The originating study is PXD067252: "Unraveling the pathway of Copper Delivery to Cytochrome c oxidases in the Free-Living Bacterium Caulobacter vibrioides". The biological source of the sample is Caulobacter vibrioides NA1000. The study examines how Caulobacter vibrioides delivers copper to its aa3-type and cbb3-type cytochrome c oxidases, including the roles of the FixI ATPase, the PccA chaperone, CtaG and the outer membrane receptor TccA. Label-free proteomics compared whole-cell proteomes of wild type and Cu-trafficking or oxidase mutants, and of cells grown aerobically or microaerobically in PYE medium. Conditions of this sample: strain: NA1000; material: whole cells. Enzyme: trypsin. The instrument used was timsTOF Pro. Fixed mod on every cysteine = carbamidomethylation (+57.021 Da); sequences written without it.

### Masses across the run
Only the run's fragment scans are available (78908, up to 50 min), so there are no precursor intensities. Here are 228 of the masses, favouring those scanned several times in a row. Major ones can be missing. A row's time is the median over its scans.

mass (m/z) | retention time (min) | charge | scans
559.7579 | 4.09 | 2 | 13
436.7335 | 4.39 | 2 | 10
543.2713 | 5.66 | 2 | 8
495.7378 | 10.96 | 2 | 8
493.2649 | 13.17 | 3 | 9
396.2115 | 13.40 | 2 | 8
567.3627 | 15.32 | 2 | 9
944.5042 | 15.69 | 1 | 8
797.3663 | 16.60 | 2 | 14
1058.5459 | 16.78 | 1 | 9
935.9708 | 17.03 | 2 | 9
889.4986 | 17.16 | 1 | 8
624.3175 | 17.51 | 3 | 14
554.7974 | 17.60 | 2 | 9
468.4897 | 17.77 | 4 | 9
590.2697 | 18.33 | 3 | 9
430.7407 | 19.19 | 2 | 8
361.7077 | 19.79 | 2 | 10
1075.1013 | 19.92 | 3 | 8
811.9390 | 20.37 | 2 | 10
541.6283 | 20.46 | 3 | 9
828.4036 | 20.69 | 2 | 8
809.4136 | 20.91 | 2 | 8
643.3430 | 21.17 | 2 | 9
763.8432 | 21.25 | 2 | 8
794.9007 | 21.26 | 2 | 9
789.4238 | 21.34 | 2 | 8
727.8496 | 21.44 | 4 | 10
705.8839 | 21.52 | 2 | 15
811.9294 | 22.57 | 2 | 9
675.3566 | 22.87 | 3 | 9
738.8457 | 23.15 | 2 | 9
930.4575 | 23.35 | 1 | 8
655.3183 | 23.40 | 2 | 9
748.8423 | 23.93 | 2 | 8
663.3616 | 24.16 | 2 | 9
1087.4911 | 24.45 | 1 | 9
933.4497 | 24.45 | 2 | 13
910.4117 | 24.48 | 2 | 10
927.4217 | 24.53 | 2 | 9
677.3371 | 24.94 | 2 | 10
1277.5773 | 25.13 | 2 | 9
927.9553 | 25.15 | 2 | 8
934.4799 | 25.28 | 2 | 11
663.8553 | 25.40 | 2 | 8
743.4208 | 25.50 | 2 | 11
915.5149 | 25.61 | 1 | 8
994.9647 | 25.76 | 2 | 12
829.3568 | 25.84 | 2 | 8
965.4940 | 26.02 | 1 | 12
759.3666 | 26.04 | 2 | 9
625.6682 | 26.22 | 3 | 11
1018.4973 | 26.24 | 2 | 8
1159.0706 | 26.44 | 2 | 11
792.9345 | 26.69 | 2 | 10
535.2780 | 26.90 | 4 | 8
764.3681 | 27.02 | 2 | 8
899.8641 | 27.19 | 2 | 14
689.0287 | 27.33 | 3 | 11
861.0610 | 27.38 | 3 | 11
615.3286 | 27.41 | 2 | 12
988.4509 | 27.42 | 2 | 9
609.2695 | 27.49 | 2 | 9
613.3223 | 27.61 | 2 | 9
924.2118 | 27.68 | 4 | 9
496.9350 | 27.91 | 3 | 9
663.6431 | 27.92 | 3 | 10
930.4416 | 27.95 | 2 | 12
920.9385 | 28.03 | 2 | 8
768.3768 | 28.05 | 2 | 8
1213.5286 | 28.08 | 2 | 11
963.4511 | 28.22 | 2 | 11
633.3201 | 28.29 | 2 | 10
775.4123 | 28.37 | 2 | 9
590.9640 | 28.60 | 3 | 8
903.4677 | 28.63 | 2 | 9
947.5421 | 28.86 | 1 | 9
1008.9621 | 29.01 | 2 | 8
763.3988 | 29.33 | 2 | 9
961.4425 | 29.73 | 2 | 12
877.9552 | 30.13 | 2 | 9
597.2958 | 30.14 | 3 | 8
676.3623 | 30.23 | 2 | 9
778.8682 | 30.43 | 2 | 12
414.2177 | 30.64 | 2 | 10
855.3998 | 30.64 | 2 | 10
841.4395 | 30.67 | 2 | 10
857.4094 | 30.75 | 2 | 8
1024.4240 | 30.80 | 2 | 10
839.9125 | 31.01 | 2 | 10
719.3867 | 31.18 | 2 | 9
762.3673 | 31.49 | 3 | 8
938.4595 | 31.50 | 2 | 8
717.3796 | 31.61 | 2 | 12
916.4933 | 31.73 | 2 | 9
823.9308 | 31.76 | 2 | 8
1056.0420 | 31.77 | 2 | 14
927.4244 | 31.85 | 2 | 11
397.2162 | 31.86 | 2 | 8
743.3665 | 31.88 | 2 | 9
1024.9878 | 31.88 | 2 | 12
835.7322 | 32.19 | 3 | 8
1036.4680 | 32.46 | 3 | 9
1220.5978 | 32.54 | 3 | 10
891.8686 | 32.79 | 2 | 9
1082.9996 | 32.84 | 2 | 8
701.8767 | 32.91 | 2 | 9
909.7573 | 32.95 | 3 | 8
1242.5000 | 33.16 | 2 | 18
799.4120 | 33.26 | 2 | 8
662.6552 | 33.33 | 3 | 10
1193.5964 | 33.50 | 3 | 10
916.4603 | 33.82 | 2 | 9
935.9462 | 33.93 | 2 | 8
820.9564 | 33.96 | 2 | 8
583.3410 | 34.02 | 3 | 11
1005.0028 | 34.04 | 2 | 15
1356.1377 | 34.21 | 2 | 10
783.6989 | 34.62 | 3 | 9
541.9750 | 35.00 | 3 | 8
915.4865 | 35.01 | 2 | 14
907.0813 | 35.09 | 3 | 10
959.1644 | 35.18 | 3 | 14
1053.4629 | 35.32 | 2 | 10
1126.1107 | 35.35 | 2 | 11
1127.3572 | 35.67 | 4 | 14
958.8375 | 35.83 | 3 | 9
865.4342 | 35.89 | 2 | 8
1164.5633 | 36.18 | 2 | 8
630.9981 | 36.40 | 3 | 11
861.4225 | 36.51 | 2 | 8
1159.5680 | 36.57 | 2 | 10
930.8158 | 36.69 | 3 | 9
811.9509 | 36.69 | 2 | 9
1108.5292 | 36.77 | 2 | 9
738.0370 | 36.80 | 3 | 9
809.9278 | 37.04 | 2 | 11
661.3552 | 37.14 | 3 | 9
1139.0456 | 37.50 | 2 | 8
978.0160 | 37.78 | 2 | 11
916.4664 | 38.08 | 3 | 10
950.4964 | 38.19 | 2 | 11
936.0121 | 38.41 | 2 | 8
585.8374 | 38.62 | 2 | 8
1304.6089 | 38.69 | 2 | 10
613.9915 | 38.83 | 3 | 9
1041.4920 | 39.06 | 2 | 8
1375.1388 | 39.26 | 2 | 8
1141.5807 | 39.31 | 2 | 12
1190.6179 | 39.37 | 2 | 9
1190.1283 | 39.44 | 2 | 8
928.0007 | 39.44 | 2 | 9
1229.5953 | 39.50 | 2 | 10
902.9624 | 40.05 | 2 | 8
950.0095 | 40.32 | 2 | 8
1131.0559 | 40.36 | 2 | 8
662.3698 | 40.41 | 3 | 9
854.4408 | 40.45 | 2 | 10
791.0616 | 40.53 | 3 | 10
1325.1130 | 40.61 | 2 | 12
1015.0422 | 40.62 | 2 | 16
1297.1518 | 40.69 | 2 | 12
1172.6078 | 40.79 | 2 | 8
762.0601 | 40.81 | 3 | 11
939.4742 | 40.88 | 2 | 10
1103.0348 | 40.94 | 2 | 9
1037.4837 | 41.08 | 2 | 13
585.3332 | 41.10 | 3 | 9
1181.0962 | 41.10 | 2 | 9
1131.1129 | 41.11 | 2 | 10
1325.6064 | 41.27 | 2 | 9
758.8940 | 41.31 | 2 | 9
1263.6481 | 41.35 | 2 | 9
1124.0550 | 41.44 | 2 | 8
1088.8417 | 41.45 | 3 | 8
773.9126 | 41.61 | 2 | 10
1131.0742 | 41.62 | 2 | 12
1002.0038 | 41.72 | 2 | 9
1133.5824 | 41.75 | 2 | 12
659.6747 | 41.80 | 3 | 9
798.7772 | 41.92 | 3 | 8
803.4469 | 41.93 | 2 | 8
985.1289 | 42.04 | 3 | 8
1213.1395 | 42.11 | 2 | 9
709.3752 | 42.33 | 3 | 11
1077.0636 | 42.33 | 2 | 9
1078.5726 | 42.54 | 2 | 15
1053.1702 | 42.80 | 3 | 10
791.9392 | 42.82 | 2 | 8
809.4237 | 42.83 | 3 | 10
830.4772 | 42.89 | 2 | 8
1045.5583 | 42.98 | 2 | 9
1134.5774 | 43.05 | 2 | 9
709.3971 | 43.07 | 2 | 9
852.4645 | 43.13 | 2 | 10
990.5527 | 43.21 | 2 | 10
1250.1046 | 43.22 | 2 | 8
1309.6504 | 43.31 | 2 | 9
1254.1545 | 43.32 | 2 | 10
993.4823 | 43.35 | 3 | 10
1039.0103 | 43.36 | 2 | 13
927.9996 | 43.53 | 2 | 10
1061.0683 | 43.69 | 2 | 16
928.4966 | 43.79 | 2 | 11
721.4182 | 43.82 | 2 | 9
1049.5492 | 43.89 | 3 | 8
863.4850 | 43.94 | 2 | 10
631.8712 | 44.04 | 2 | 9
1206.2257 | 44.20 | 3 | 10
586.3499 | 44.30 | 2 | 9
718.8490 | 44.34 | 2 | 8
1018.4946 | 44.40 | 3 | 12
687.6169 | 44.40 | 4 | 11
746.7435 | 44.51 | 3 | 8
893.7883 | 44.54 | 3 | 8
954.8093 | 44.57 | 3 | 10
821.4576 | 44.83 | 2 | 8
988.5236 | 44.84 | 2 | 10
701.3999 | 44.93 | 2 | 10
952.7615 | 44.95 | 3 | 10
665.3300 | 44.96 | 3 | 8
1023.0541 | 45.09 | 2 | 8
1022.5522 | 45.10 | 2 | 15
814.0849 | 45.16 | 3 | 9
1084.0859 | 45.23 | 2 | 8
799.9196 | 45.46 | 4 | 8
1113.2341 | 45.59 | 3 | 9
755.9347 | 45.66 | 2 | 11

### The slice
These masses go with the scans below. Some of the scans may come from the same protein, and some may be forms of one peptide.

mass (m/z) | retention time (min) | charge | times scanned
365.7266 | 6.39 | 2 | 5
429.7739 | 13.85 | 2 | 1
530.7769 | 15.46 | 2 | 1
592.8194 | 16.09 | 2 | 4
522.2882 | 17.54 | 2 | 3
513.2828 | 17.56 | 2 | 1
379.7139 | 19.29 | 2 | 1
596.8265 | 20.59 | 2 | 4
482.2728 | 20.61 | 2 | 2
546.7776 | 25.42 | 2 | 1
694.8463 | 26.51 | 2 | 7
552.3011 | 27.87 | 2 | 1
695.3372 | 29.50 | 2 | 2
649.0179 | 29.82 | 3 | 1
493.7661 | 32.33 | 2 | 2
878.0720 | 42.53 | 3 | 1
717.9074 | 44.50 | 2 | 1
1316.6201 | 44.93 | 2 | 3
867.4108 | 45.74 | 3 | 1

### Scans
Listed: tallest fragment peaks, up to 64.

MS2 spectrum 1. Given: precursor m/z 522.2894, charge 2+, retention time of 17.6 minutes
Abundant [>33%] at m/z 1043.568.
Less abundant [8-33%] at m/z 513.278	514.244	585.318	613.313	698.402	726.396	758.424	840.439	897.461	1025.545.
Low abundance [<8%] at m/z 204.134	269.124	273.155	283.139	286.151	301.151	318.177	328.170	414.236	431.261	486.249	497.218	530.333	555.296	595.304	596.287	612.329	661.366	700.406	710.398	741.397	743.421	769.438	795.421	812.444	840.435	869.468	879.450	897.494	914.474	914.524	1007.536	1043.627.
Putative IDs: {"ERPMVINGK": 0.99}
What each peak is:
* 204.134 = y2
* 269.124 = b2-NH3
* 286.151 = b2
* 301.151 = y3-NH3
* 318.177 = y3
* 328.170 = int. PMV
* 414.236 = y4-NH3
* 431.261 = y4
* 486.249 = a4
* 497.218 = b4-NH3
* 513.278 = precursor-H2O(2+)
* 514.244 = b4
* 530.333 = y5
* 555.296 = int. PMVIN
* 585.318 = a5
* 595.304 = b5-H2O
* 596.287 = b5-NH3
* 613.313 = b5
* 661.366 = y6
* 698.402 = a6
* 726.396 = b6
* 741.397 = y7-NH3
* 758.424 = y7
* 812.444 = a7
* 840.439 = b7
* 869.468 = a8
* 879.450 = b8-H2O
* 897.461 = b8
* 897.494 = y8-NH3
* 914.524 = y8
* 1043.568 = precursor

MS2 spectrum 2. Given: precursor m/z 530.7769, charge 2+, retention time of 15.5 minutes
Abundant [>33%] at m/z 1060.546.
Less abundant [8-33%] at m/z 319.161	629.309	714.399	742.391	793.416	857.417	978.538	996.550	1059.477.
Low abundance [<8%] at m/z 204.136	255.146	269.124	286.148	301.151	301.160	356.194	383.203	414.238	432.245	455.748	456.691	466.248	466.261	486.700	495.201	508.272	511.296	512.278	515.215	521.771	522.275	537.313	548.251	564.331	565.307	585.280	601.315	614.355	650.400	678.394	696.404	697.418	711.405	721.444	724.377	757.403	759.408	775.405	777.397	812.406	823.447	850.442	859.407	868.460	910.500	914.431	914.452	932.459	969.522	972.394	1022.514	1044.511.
Against scan 1, the neutral mass is about 16.97 Da heavier. The peaks in common include scan 1's b2 and y2. Shifted by that mass: scan 1's b7 to 857.417, b8 to 914.431, y7 to 775.405.
Putative IDs: {"ERPM[Oxidation]VIN[Deamidated]GK": 0.99}
What each peak is:
* 204.136 = y2
* 269.124 = b2-NH3
* 286.148 = b2
* 301.151 = y3-H2O
* 319.161 = y3
* 383.203 = b3
* 414.238 = y4-H2O
* 432.245 = y4
* 466.261 = y8(2+)
* 521.771 = precursor-H2O(2+)
* 522.275 = precursor-H2O(2+) iso1
* 565.307 = b5-CH4SO
* 601.315 = a5
* 614.355 = y6-CH4SO
* 629.309 = b5
* 678.394 = b6-CH4SO
* 711.405 = y7-CH4SO
* 714.399 = a6
* 724.377 = b6-H2O
* 742.391 = b6
* 775.405 = y7
* 793.416 = b7-CH4SO
* 850.442 = b8-CH4SO
* 857.417 = b7
* 914.431 = b8
* 1060.546 = precursor

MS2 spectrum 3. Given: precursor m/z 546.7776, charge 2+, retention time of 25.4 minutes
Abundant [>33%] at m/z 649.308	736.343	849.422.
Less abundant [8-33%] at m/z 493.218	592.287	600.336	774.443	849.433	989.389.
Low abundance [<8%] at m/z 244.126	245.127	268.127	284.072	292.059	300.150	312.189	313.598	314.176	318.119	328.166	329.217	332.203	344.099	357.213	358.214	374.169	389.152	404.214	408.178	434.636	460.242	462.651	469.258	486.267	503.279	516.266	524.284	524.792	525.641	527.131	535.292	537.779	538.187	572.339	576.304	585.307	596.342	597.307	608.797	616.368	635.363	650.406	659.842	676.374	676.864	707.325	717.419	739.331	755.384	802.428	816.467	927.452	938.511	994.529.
Putative IDs: {"GSVLSGVSACR": 0.99}
What each peak is:
* 244.126 = b3
* 318.119 = y2-NH3
* 329.217 = a4
* 357.213 = b4
* 493.218 = y4
* 572.339 = a7
* 592.287 = y5
* 600.336 = b7
* 649.308 = y6
* 736.343 = y7
* 849.422 = y8

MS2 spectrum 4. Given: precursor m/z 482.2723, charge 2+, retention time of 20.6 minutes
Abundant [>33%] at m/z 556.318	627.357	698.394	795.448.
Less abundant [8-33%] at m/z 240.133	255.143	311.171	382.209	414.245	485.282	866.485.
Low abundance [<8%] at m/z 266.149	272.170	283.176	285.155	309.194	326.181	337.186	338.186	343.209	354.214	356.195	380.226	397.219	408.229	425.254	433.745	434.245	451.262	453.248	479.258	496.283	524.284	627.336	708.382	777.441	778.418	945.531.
Putative IDs: {"PAPAAAAAAPR": 0.99}
What each peak is:
* 240.133 = int. APA
* 255.143 = y2-NH3
* 266.149 = b3
* 272.170 = y2
* 285.155 = int. AAAA
* 309.194 = a4
* 311.171 = int. APAA
* 326.181 = y3-NH3
* 337.186 = b4
* 343.209 = y3
* 380.226 = a5
* 382.209 = int. PAAAA
* 397.219 = y4-NH3
* 408.229 = b5
* 414.245 = y4
* 433.745 = y10(2+)
* 453.248 = int. PAAAAA
* 479.258 = b6
* 485.282 = y5
* 556.318 = y6
* 627.357 = y7
* 698.394 = y8
* 778.418 = y9-NH3
* 795.448 = y9
* 866.485 = y10

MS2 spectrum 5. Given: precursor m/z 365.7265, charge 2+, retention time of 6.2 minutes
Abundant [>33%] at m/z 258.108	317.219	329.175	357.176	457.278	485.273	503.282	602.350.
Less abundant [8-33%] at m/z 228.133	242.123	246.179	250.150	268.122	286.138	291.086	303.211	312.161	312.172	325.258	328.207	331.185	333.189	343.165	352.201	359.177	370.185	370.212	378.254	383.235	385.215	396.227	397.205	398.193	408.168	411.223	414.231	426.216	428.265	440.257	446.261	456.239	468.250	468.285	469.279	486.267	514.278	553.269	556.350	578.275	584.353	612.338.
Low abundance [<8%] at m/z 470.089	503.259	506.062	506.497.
Putative IDs: {"KVGEAVK": 0.98}
What each peak is:
* 246.179 = y2
* 258.108 = int. GEA
* 286.138 = int. VGE
* 317.219 = y3
* 357.176 = int. VGEA
* 396.227 = b4-H2O
* 397.205 = b4-NH3
* 414.231 = b4
* 446.261 = y4
* 457.278 = a5
* 468.250 = b5-NH3
* 485.273 = b5
* 503.282 = y5
* 602.350 = y6

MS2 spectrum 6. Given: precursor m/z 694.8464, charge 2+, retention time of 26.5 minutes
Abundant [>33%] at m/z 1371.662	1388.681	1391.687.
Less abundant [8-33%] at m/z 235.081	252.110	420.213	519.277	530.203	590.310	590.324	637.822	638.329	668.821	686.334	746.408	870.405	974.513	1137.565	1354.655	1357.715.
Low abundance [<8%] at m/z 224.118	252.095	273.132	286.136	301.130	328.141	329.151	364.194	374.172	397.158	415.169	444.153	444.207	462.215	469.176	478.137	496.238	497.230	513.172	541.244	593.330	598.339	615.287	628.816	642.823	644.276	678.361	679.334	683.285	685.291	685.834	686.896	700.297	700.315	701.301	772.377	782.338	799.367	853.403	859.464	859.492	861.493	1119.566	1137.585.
Putative IDs: {"NHYDIGVAVGTDK": 0.99}
What each peak is:
* 224.118 = a2
* 235.081 = b2-NH3
* 252.110 = b2
* 397.158 = b3-H2O
* 415.169 = b3
* 420.213 = y4
* 513.172 = b4-NH3
* 519.277 = y5
* 530.203 = b4
* 590.310 = y6
* 628.816 = y12-H2O(2+)
* 637.822 = y12(2+)
* 638.329 = y12(2+) iso1
* 683.285 = b6-NH3
* 685.834 = precursor-H2O(2+)
* 686.334 = precursor-NH3(2+)
* 700.297 = b6
* 746.408 = y8
* 782.338 = b7-NH3
* 799.367 = b7
* 859.492 = y9
* 870.405 = b8
* 974.513 = y10
* 1119.566 = y11-H2O
* 1137.585 = y11
* 1388.681 = precursor

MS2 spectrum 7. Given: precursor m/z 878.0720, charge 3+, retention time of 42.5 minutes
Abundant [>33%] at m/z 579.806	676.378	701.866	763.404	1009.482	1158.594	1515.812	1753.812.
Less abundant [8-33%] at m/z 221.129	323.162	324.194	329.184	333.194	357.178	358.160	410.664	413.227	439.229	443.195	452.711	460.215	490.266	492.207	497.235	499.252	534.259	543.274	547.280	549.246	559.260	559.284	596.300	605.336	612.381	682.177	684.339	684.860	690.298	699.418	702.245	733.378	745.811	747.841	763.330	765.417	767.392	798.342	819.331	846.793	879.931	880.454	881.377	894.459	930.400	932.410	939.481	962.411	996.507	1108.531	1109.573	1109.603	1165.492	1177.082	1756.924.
Putative IDs: {"EAQNSAAM[Oxidation]LTTFNEVDMSAVM[Oxidation]ALR": 0.90}
What each peak is:
* 443.195 = b4
* 492.207 = int. TFNE
* 605.336 = y5
* 612.381 = y6-CH4SO
* 676.378 = y6
* 763.404 = y7
* 819.331 = b8
* 894.459 = y8
* 932.410 = b9
* 1009.482 = y9
* 1108.531 = y10

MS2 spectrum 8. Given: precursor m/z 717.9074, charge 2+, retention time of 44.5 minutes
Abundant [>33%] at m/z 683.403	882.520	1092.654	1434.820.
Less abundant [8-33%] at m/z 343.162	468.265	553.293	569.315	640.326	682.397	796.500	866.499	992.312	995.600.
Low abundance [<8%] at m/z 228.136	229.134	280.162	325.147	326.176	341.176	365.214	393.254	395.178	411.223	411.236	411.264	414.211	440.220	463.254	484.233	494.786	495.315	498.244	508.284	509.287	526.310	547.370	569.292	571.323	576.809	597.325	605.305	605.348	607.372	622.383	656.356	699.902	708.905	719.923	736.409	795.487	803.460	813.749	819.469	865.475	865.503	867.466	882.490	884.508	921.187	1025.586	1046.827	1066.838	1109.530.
Putative IDs: {"GGLDPLSLLTGHVR": 0.99}
What each peak is:
* 228.136 = b3
* 325.147 = b4-H2O
* 343.162 = b4
* 440.220 = b5
* 468.265 = y4
* 553.293 = b6
* 569.315 = y5
* 640.326 = b7
* 682.397 = y6
* 708.905 = precursor-H2O(2+)
* 795.487 = y7
* 865.475 = y8-NH3
* 866.499 = b9
* 882.520 = y8
* 995.600 = y9
* 1092.654 = y10

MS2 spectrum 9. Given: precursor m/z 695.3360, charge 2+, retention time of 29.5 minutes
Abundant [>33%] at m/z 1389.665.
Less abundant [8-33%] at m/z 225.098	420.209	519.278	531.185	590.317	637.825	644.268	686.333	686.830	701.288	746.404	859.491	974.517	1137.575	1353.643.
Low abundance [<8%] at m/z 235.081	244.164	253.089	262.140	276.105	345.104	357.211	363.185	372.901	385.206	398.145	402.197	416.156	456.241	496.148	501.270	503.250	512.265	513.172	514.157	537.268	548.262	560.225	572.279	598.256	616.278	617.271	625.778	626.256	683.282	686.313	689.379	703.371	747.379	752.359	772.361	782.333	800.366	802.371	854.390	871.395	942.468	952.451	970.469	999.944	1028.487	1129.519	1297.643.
Compared with scan 6, the neutral mass is about 0.98 Da heavier. Recurring here: scan 6's y4, y5, y6, y8, y9, y10, y11 and y12(2+). Moved by the same mass: that scan's b2 to 253.089, b3 to 416.156, b4 to 531.185, b6 to 701.288, b8 to 871.395.
Putative IDs: {"N[Deamidated]HYDIGVAVGTDK": 0.99}
What each peak is:
* 225.098 = a2
* 235.081 = b2-H2O
* 253.089 = b2
* 262.140 = y2
* 363.185 = y3
* 385.206 = int. DIGV
* 398.145 = b3-H2O
* 402.197 = y4-H2O
* 416.156 = b3
* 420.209 = y4
* 501.270 = y5-H2O
* 513.172 = b4-H2O
* 514.157 = b4-NH3
* 519.278 = y5
* 531.185 = b4
* 590.317 = y6
* 626.256 = b5-H2O
* 637.825 = y12(2+)
* 644.268 = b5
* 683.282 = b6-H2O
* 686.333 = precursor-H2O(2+)
* 686.830 = precursor-NH3(2+)
* 689.379 = y7
* 701.288 = b6
* 746.404 = y8
* 772.361 = a7
* 782.333 = b7-H2O
* 800.366 = b7
* 859.491 = y9
* 871.395 = b8
* 942.468 = a9
* 952.451 = b9-H2O
* 970.469 = b9
* 974.517 = y10
* 1137.575 = y11
* 1389.665 = precursor

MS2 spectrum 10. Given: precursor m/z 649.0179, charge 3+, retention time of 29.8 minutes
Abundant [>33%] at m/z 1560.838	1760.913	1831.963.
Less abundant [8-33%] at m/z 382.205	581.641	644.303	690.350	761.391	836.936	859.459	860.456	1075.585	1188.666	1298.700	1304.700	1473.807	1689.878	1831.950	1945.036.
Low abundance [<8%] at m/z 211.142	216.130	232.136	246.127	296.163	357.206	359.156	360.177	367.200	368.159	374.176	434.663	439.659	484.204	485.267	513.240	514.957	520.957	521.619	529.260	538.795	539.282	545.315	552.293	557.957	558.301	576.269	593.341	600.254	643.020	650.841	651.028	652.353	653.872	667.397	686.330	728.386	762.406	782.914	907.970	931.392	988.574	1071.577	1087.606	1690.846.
Putative IDs: {"IAAESGLDLSKVAGTGKDGR": 0.99}
What each peak is:
* 359.156 = int. AAES
* 367.200 = b4-H2O
* 529.260 = b6
* 643.020 = precursor-H2O(3+)
* 652.353 = y13(2+)
* 690.350 = y7
* 761.391 = y8
* 836.936 = y17-NH3(2+)
* 860.456 = y9
* 907.970 = y19-NH3(2+)
* 1075.585 = y11
* 1188.666 = y12
* 1473.807 = y15
* 1560.838 = y16
* 1689.878 = y17
* 1760.913 = y18
* 1831.950 = y19
* 1945.036 = precursor

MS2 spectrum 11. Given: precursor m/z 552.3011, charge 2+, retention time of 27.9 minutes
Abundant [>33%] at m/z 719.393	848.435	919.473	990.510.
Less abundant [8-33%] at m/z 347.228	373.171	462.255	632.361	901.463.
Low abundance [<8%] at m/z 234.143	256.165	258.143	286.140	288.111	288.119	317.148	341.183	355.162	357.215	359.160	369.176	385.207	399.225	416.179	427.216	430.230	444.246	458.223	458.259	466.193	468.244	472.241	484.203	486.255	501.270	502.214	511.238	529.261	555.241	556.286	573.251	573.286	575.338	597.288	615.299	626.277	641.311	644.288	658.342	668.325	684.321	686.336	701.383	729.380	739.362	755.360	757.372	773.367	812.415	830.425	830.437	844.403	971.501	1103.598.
Against scan 10, this peptide measures about 841.44 Da lighter. Shared peaks include that scan's b6. Shifted by that mass: scan 10's y11 to 234.143 (y2 here), y12 to 347.228 (y3 here), y15 to 632.361 (y6 here), y16 to 719.393 (y7 here), y17 to 848.435 (y8 here).
Putative IDs: {"IAAESGLDLSK": 0.99}
What each peak is:
* 234.143 = y2
* 256.165 = b3
* 258.143 = int. SGL
* 286.140 = int. GLD
* 288.119 = int. AES
* 347.228 = y3
* 357.215 = a4
* 373.171 = int. SGLD
* 385.207 = b4
* 399.225 = int. GLDL
* 444.246 = y4-H2O
* 462.255 = y4
* 472.241 = b5
* 501.270 = a6
* 529.261 = b6
* 575.338 = y5
* 632.361 = y6
* 701.383 = y7-H2O
* 719.393 = y7
* 729.380 = a8
* 739.362 = b8-H2O
* 757.372 = b8
* 830.425 = y8-H2O
* 848.435 = y8
* 901.463 = y9-H2O
* 919.473 = y9
* 990.510 = y10
* 1103.598 = precursor

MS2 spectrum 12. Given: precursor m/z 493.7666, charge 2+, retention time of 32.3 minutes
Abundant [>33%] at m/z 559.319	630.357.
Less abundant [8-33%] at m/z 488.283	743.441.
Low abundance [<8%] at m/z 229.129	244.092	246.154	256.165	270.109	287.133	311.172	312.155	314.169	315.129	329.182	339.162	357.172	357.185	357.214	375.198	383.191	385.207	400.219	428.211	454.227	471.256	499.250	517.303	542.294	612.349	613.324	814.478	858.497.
Putative IDs: {"GDALAALEAR": 0.99}
What each peak is:
* 229.129 = y2-NH3
* 244.092 = b3
* 246.154 = y2
* 256.165 = int. ALA
* 314.169 = int. ALE
* 329.182 = a4
* 339.162 = b4-H2O
* 357.172 = b4
* 357.185 = y3-H2O
* 375.198 = y3
* 385.207 = int. AALE
* 400.219 = a5
* 428.211 = b5
* 471.256 = y4-NH3
* 488.283 = y4
* 499.250 = b6
* 542.294 = y5-NH3
* 559.319 = y5
* 612.349 = y6-H2O
* 613.324 = y6-NH3
* 630.357 = y6
* 743.441 = y7
* 814.478 = y8

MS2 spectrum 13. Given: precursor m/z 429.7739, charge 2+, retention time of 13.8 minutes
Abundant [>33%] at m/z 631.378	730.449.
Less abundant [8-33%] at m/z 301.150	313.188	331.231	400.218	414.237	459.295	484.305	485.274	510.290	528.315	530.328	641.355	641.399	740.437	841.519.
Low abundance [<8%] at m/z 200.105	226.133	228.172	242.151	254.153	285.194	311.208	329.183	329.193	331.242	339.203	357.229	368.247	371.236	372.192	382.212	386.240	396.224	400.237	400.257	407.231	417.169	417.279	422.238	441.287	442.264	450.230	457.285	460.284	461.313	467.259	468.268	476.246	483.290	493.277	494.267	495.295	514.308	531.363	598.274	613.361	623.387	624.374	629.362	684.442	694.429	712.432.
Relative to scan 5, the neutral mass is about 128.09 Da heavier. The peaks in common include that scan's b4 and b5. Moved by the same mass: scan 5's y5 to 631.378 (y6 here), y6 to 730.449 (y7 here).
Putative IDs: {"KVGEAVKK": 0.90}
What each peak is:
* 228.172 = b2
* 285.194 = b3
* 386.240 = a4
* 396.224 = b4-H2O
* 414.237 = b4
* 467.259 = b5-H2O
* 485.274 = b5
* 631.378 = y6
* 684.442 = a7
* 694.429 = b7-H2O
* 712.432 = b7
* 730.449 = y7
Further peaks fit a co-eluting peptide: KVTAQLAK, charge 2, m/z 429.77; its peaks: b4 400.257, y4 459.295, b5 528.315, y5 530.328, b6 641.399

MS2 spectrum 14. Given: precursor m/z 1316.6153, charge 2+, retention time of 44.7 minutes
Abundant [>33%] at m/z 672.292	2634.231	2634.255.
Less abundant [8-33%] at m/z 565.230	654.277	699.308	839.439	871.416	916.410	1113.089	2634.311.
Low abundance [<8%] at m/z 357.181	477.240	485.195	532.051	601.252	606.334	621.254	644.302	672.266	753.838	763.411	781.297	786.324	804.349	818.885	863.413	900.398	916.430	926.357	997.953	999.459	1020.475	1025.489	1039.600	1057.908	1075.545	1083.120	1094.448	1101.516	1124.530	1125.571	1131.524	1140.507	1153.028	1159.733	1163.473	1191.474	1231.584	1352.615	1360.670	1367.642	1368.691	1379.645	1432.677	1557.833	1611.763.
Putative IDs: {"EAQNSAAMLTTFNEVDM[Oxidation]SAVM[Oxidation]ALR": 0.90}
What each peak is:
* 601.252 = b6
* 644.302 = a7
* 654.277 = b7-H2O
* 672.292 = b7
* 763.411 = y7
* 786.324 = b8-NH3
* 916.410 = b9
* 999.459 = b10-H2O
* 1025.489 = y9
* 1124.530 = y10
* 1367.642 = y12
* 1379.645 = b13

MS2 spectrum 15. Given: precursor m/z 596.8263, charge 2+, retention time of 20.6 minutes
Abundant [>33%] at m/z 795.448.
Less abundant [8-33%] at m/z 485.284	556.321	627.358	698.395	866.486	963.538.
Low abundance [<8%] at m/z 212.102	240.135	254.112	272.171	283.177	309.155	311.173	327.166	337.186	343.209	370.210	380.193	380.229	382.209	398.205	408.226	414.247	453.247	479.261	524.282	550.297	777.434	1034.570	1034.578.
Against scan 4, this peptide measures about 229.11 Da heavier. Shared peaks include that scan's y3, y4, y5, y6, y7, y8, y9 and y10.
Putative IDs: {"ASAPAPAAAAAAPR": 0.99}
What each peak is:
* 212.102 = b3-H2O
* 240.135 = int. APA
* 272.171 = y2
* 309.155 = b4-H2O
* 311.173 = int. APAA
* 327.166 = b4
* 337.186 = int. APAP
* 343.209 = y3
* 370.210 = a5
* 380.193 = b5-H2O
* 382.209 = int. PAAAA
* 398.205 = b5
* 408.226 = int. PAPAA
* 414.247 = y4
* 453.247 = int. PAAAAA
* 479.261 = int. PAPAAA
* 485.284 = y5
* 556.321 = y6
* 627.358 = y7
* 698.395 = y8
* 795.448 = y9
* 866.486 = y10
* 963.538 = y11
* 1034.578 = y12

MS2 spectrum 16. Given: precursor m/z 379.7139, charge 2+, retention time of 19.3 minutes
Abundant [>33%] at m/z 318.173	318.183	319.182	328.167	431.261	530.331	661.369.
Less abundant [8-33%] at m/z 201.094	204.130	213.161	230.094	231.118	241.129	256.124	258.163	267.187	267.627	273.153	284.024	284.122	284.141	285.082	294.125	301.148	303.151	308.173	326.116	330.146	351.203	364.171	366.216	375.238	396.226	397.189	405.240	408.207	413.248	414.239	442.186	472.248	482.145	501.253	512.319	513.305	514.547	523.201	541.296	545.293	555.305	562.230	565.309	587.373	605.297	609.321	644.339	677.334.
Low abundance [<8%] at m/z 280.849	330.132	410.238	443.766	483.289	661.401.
Against scan 1, the neutral mass is about 285.15 Da lighter. The peaks in common include scan 1's y2, y3, y4, y5 and y6. Moved by the same mass: that scan's b5 to 328.167 (b3 here).
Putative IDs: {"PMVINGK": 0.98}
What each peak is:
* 204.130 = y2
* 301.148 = y3-NH3
* 318.173 = y3
* 328.167 = b3
* 413.248 = y4-H2O
* 414.239 = y4-NH3
* 431.261 = y4
* 513.305 = y5-NH3
* 530.331 = y5
* 555.305 = b5
* 644.339 = y6-NH3
* 661.369 = y6

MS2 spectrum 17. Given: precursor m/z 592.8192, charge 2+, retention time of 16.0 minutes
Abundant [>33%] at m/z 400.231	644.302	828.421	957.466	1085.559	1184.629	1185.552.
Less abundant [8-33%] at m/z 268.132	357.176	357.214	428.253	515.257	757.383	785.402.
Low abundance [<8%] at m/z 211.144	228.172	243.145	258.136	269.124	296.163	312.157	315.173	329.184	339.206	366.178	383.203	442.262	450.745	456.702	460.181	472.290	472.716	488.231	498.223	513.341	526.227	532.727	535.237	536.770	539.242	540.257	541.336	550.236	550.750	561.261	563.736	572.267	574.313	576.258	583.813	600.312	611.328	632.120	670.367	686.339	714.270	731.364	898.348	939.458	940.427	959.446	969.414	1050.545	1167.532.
Putative IDs: {"VKEAIEDPQR": 0.50, "VKEALEDPQR": 0.50}
What each peak is (top candidate):
* 211.144 = b2-NH3
* 228.172 = b2
* 329.184 = int. KEA
* 339.206 = b3-H2O
* 357.214 = b3
* 383.203 = y3-NH3
* 400.231 = y3
* 428.253 = b4
* 513.341 = a5
* 515.257 = y4
* 541.336 = b5
* 583.813 = precursor-H2O(2+)
* 644.302 = y5
* 757.383 = y6
* 785.402 = b7
* 828.421 = y7
* 939.458 = y8-H2O
* 940.427 = y8-NH3
* 957.466 = y8
* 1085.559 = y9
* 1184.629 = precursor

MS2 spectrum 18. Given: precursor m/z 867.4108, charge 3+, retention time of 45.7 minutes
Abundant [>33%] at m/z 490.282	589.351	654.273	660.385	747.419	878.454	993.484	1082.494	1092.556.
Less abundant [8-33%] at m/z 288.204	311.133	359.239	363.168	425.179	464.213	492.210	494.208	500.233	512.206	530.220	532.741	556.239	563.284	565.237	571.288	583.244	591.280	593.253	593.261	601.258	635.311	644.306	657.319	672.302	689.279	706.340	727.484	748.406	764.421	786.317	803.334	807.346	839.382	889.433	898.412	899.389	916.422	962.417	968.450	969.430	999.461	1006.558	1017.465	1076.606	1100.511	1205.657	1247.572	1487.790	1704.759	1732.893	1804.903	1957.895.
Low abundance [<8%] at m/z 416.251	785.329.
Relative to scan 14, this peptide measures about 32.01 Da lighter. Shared peaks include scan 14's b6, b7 and b9. Moved by the same mass: that scan's y9 to 993.484.
Putative IDs: {"EAQNSAAMLTTFNEVDMSAVMALR": 0.99}
What each peak is:
* 288.204 = y2
* 311.133 = b3-H2O
* 359.239 = y3
* 363.168 = int. TFN
* 425.179 = b4-H2O
* 464.213 = int. TTFN
* 490.282 = y4
* 492.210 = int. TFNE
* 512.206 = b5-H2O
* 530.220 = b5
* 583.244 = b6-H2O
* 589.351 = y5
* 601.258 = b6
* 660.385 = y6
* 672.302 = b7
* 747.419 = y7
* 785.329 = b8-H2O
* 786.317 = b8-NH3
* 803.334 = b8
* 878.454 = y8
* 898.412 = b9-H2O
* 899.389 = b9-NH3
* 916.422 = b9
* 993.484 = y9
* 999.461 = b10-H2O
* 1017.465 = b10
* 1092.556 = y10
* 1100.511 = b11-H2O
* 1247.572 = b12-H2O
* 1704.759 = b16-H2O

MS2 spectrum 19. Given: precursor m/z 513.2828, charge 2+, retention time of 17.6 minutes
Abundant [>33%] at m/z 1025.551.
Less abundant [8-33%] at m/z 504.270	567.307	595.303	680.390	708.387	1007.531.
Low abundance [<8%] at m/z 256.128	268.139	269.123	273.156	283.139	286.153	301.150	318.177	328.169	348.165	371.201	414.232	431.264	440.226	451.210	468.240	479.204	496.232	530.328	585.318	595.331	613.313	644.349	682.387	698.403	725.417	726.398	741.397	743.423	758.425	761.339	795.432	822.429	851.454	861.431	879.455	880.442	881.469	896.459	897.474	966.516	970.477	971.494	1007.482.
Relative to scan 1, this peptide measures about 18.01 Da lighter. Recurring here: scan 1's y3, y4, y5 and y7. Moved by the same mass: scan 1's b2 to 268.139, b4 to 496.232, b5 to 595.303, b6 to 708.387, b7 to 822.429.
Putative IDs: {"[Glu->pyro-Glu]-ERPMVINGK": 0.65}
What each peak is:
* 268.139 = b2
* 301.150 = y3-NH3
* 318.177 = y3
* 328.169 = int. PMV
* 348.165 = b3-NH3
* 371.201 = y7-NH3(2+)
* 414.232 = y4-NH3
* 431.264 = y4
* 440.226 = b8(2+)
* 468.240 = a4
* 479.204 = b4-NH3
* 496.232 = b4
* 504.270 = precursor-H2O(2+)
* 530.328 = y5
* 567.307 = a5
* 595.303 = b5
* 644.349 = y6-NH3
* 680.390 = a6
* 708.387 = b6
* 741.397 = y7-NH3
* 758.425 = y7
* 822.429 = b7
* 851.454 = a8
* 861.431 = b8-H2O
* 879.455 = b8
* 1025.551 = precursor

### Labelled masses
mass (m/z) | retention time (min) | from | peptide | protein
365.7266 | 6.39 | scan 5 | KVGEAVK | sucB
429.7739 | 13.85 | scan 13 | KVGEAVKK | sucB
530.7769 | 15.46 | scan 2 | ERPM[Oxidation]VIN[Deamidated]GK | sucB
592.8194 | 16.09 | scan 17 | VKEAIEDPQR (I or L uncertain) | sucB
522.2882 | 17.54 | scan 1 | ERPMVINGK | sucB
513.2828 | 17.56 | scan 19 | [Glu->pyro-Glu]-ERPMVINGK (uncertain) | sucB, if the peptide is right
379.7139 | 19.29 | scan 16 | PMVINGK | sucB
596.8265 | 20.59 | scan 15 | ASAPAPAAAAAAPR | sucB
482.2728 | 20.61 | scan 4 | PAPAAAAAAPR | sucB
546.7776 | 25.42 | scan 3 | GSVLSGVSACR | Type II secretion system protein N (A0A0H3C3Z1)
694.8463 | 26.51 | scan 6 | NHYDIGVAVGTDK | sucB
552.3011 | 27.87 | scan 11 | IAAESGLDLSK | sucB
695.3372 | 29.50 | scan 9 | N[Deamidated]HYDIGVAVGTDK | sucB
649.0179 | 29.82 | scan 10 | IAAESGLDLSKVAGTGKDGR | sucB
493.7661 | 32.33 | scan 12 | GDALAALEAR | sucB
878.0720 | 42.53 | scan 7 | EAQNSAAM[Oxidation]LTTFNEVDMSAVM[Oxidation]ALR | sucB
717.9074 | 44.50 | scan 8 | GGLDPLSLLTGHVR | Type II secretion system protein N (A0A0H3C3Z1)
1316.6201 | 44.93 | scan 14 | EAQNSAAMLTTFNEVDM[Oxidation]SAVM[Oxidation]ALR | sucB
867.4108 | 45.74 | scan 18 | EAQNSAAMLTTFNEVDMSAVMALR | sucB

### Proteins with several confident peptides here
- Scans 1, 2, 4, 5, 6, 7, 9, 10, 11, 12, 13, 14, 15, 16, 17 and 18: 12 peptides of Dihydrolipoyllysine-residue succinyltransferase component of 2-oxoglutarate dehydrogenase complex (sucB, A0A0H3C529). These scans cover residues 24-31, 121-140, 144-167, 191-214, 262-274, 350-358 and 388-397 of its 402 residues. Scan 19 may belong here too.
- Scans 3 and 8: 2 peptides of Type II secretion system protein N (CCNA_00182, A0A0H3C3Z1). These scans cover residues 66-79 and 159-169 of its 238 residues.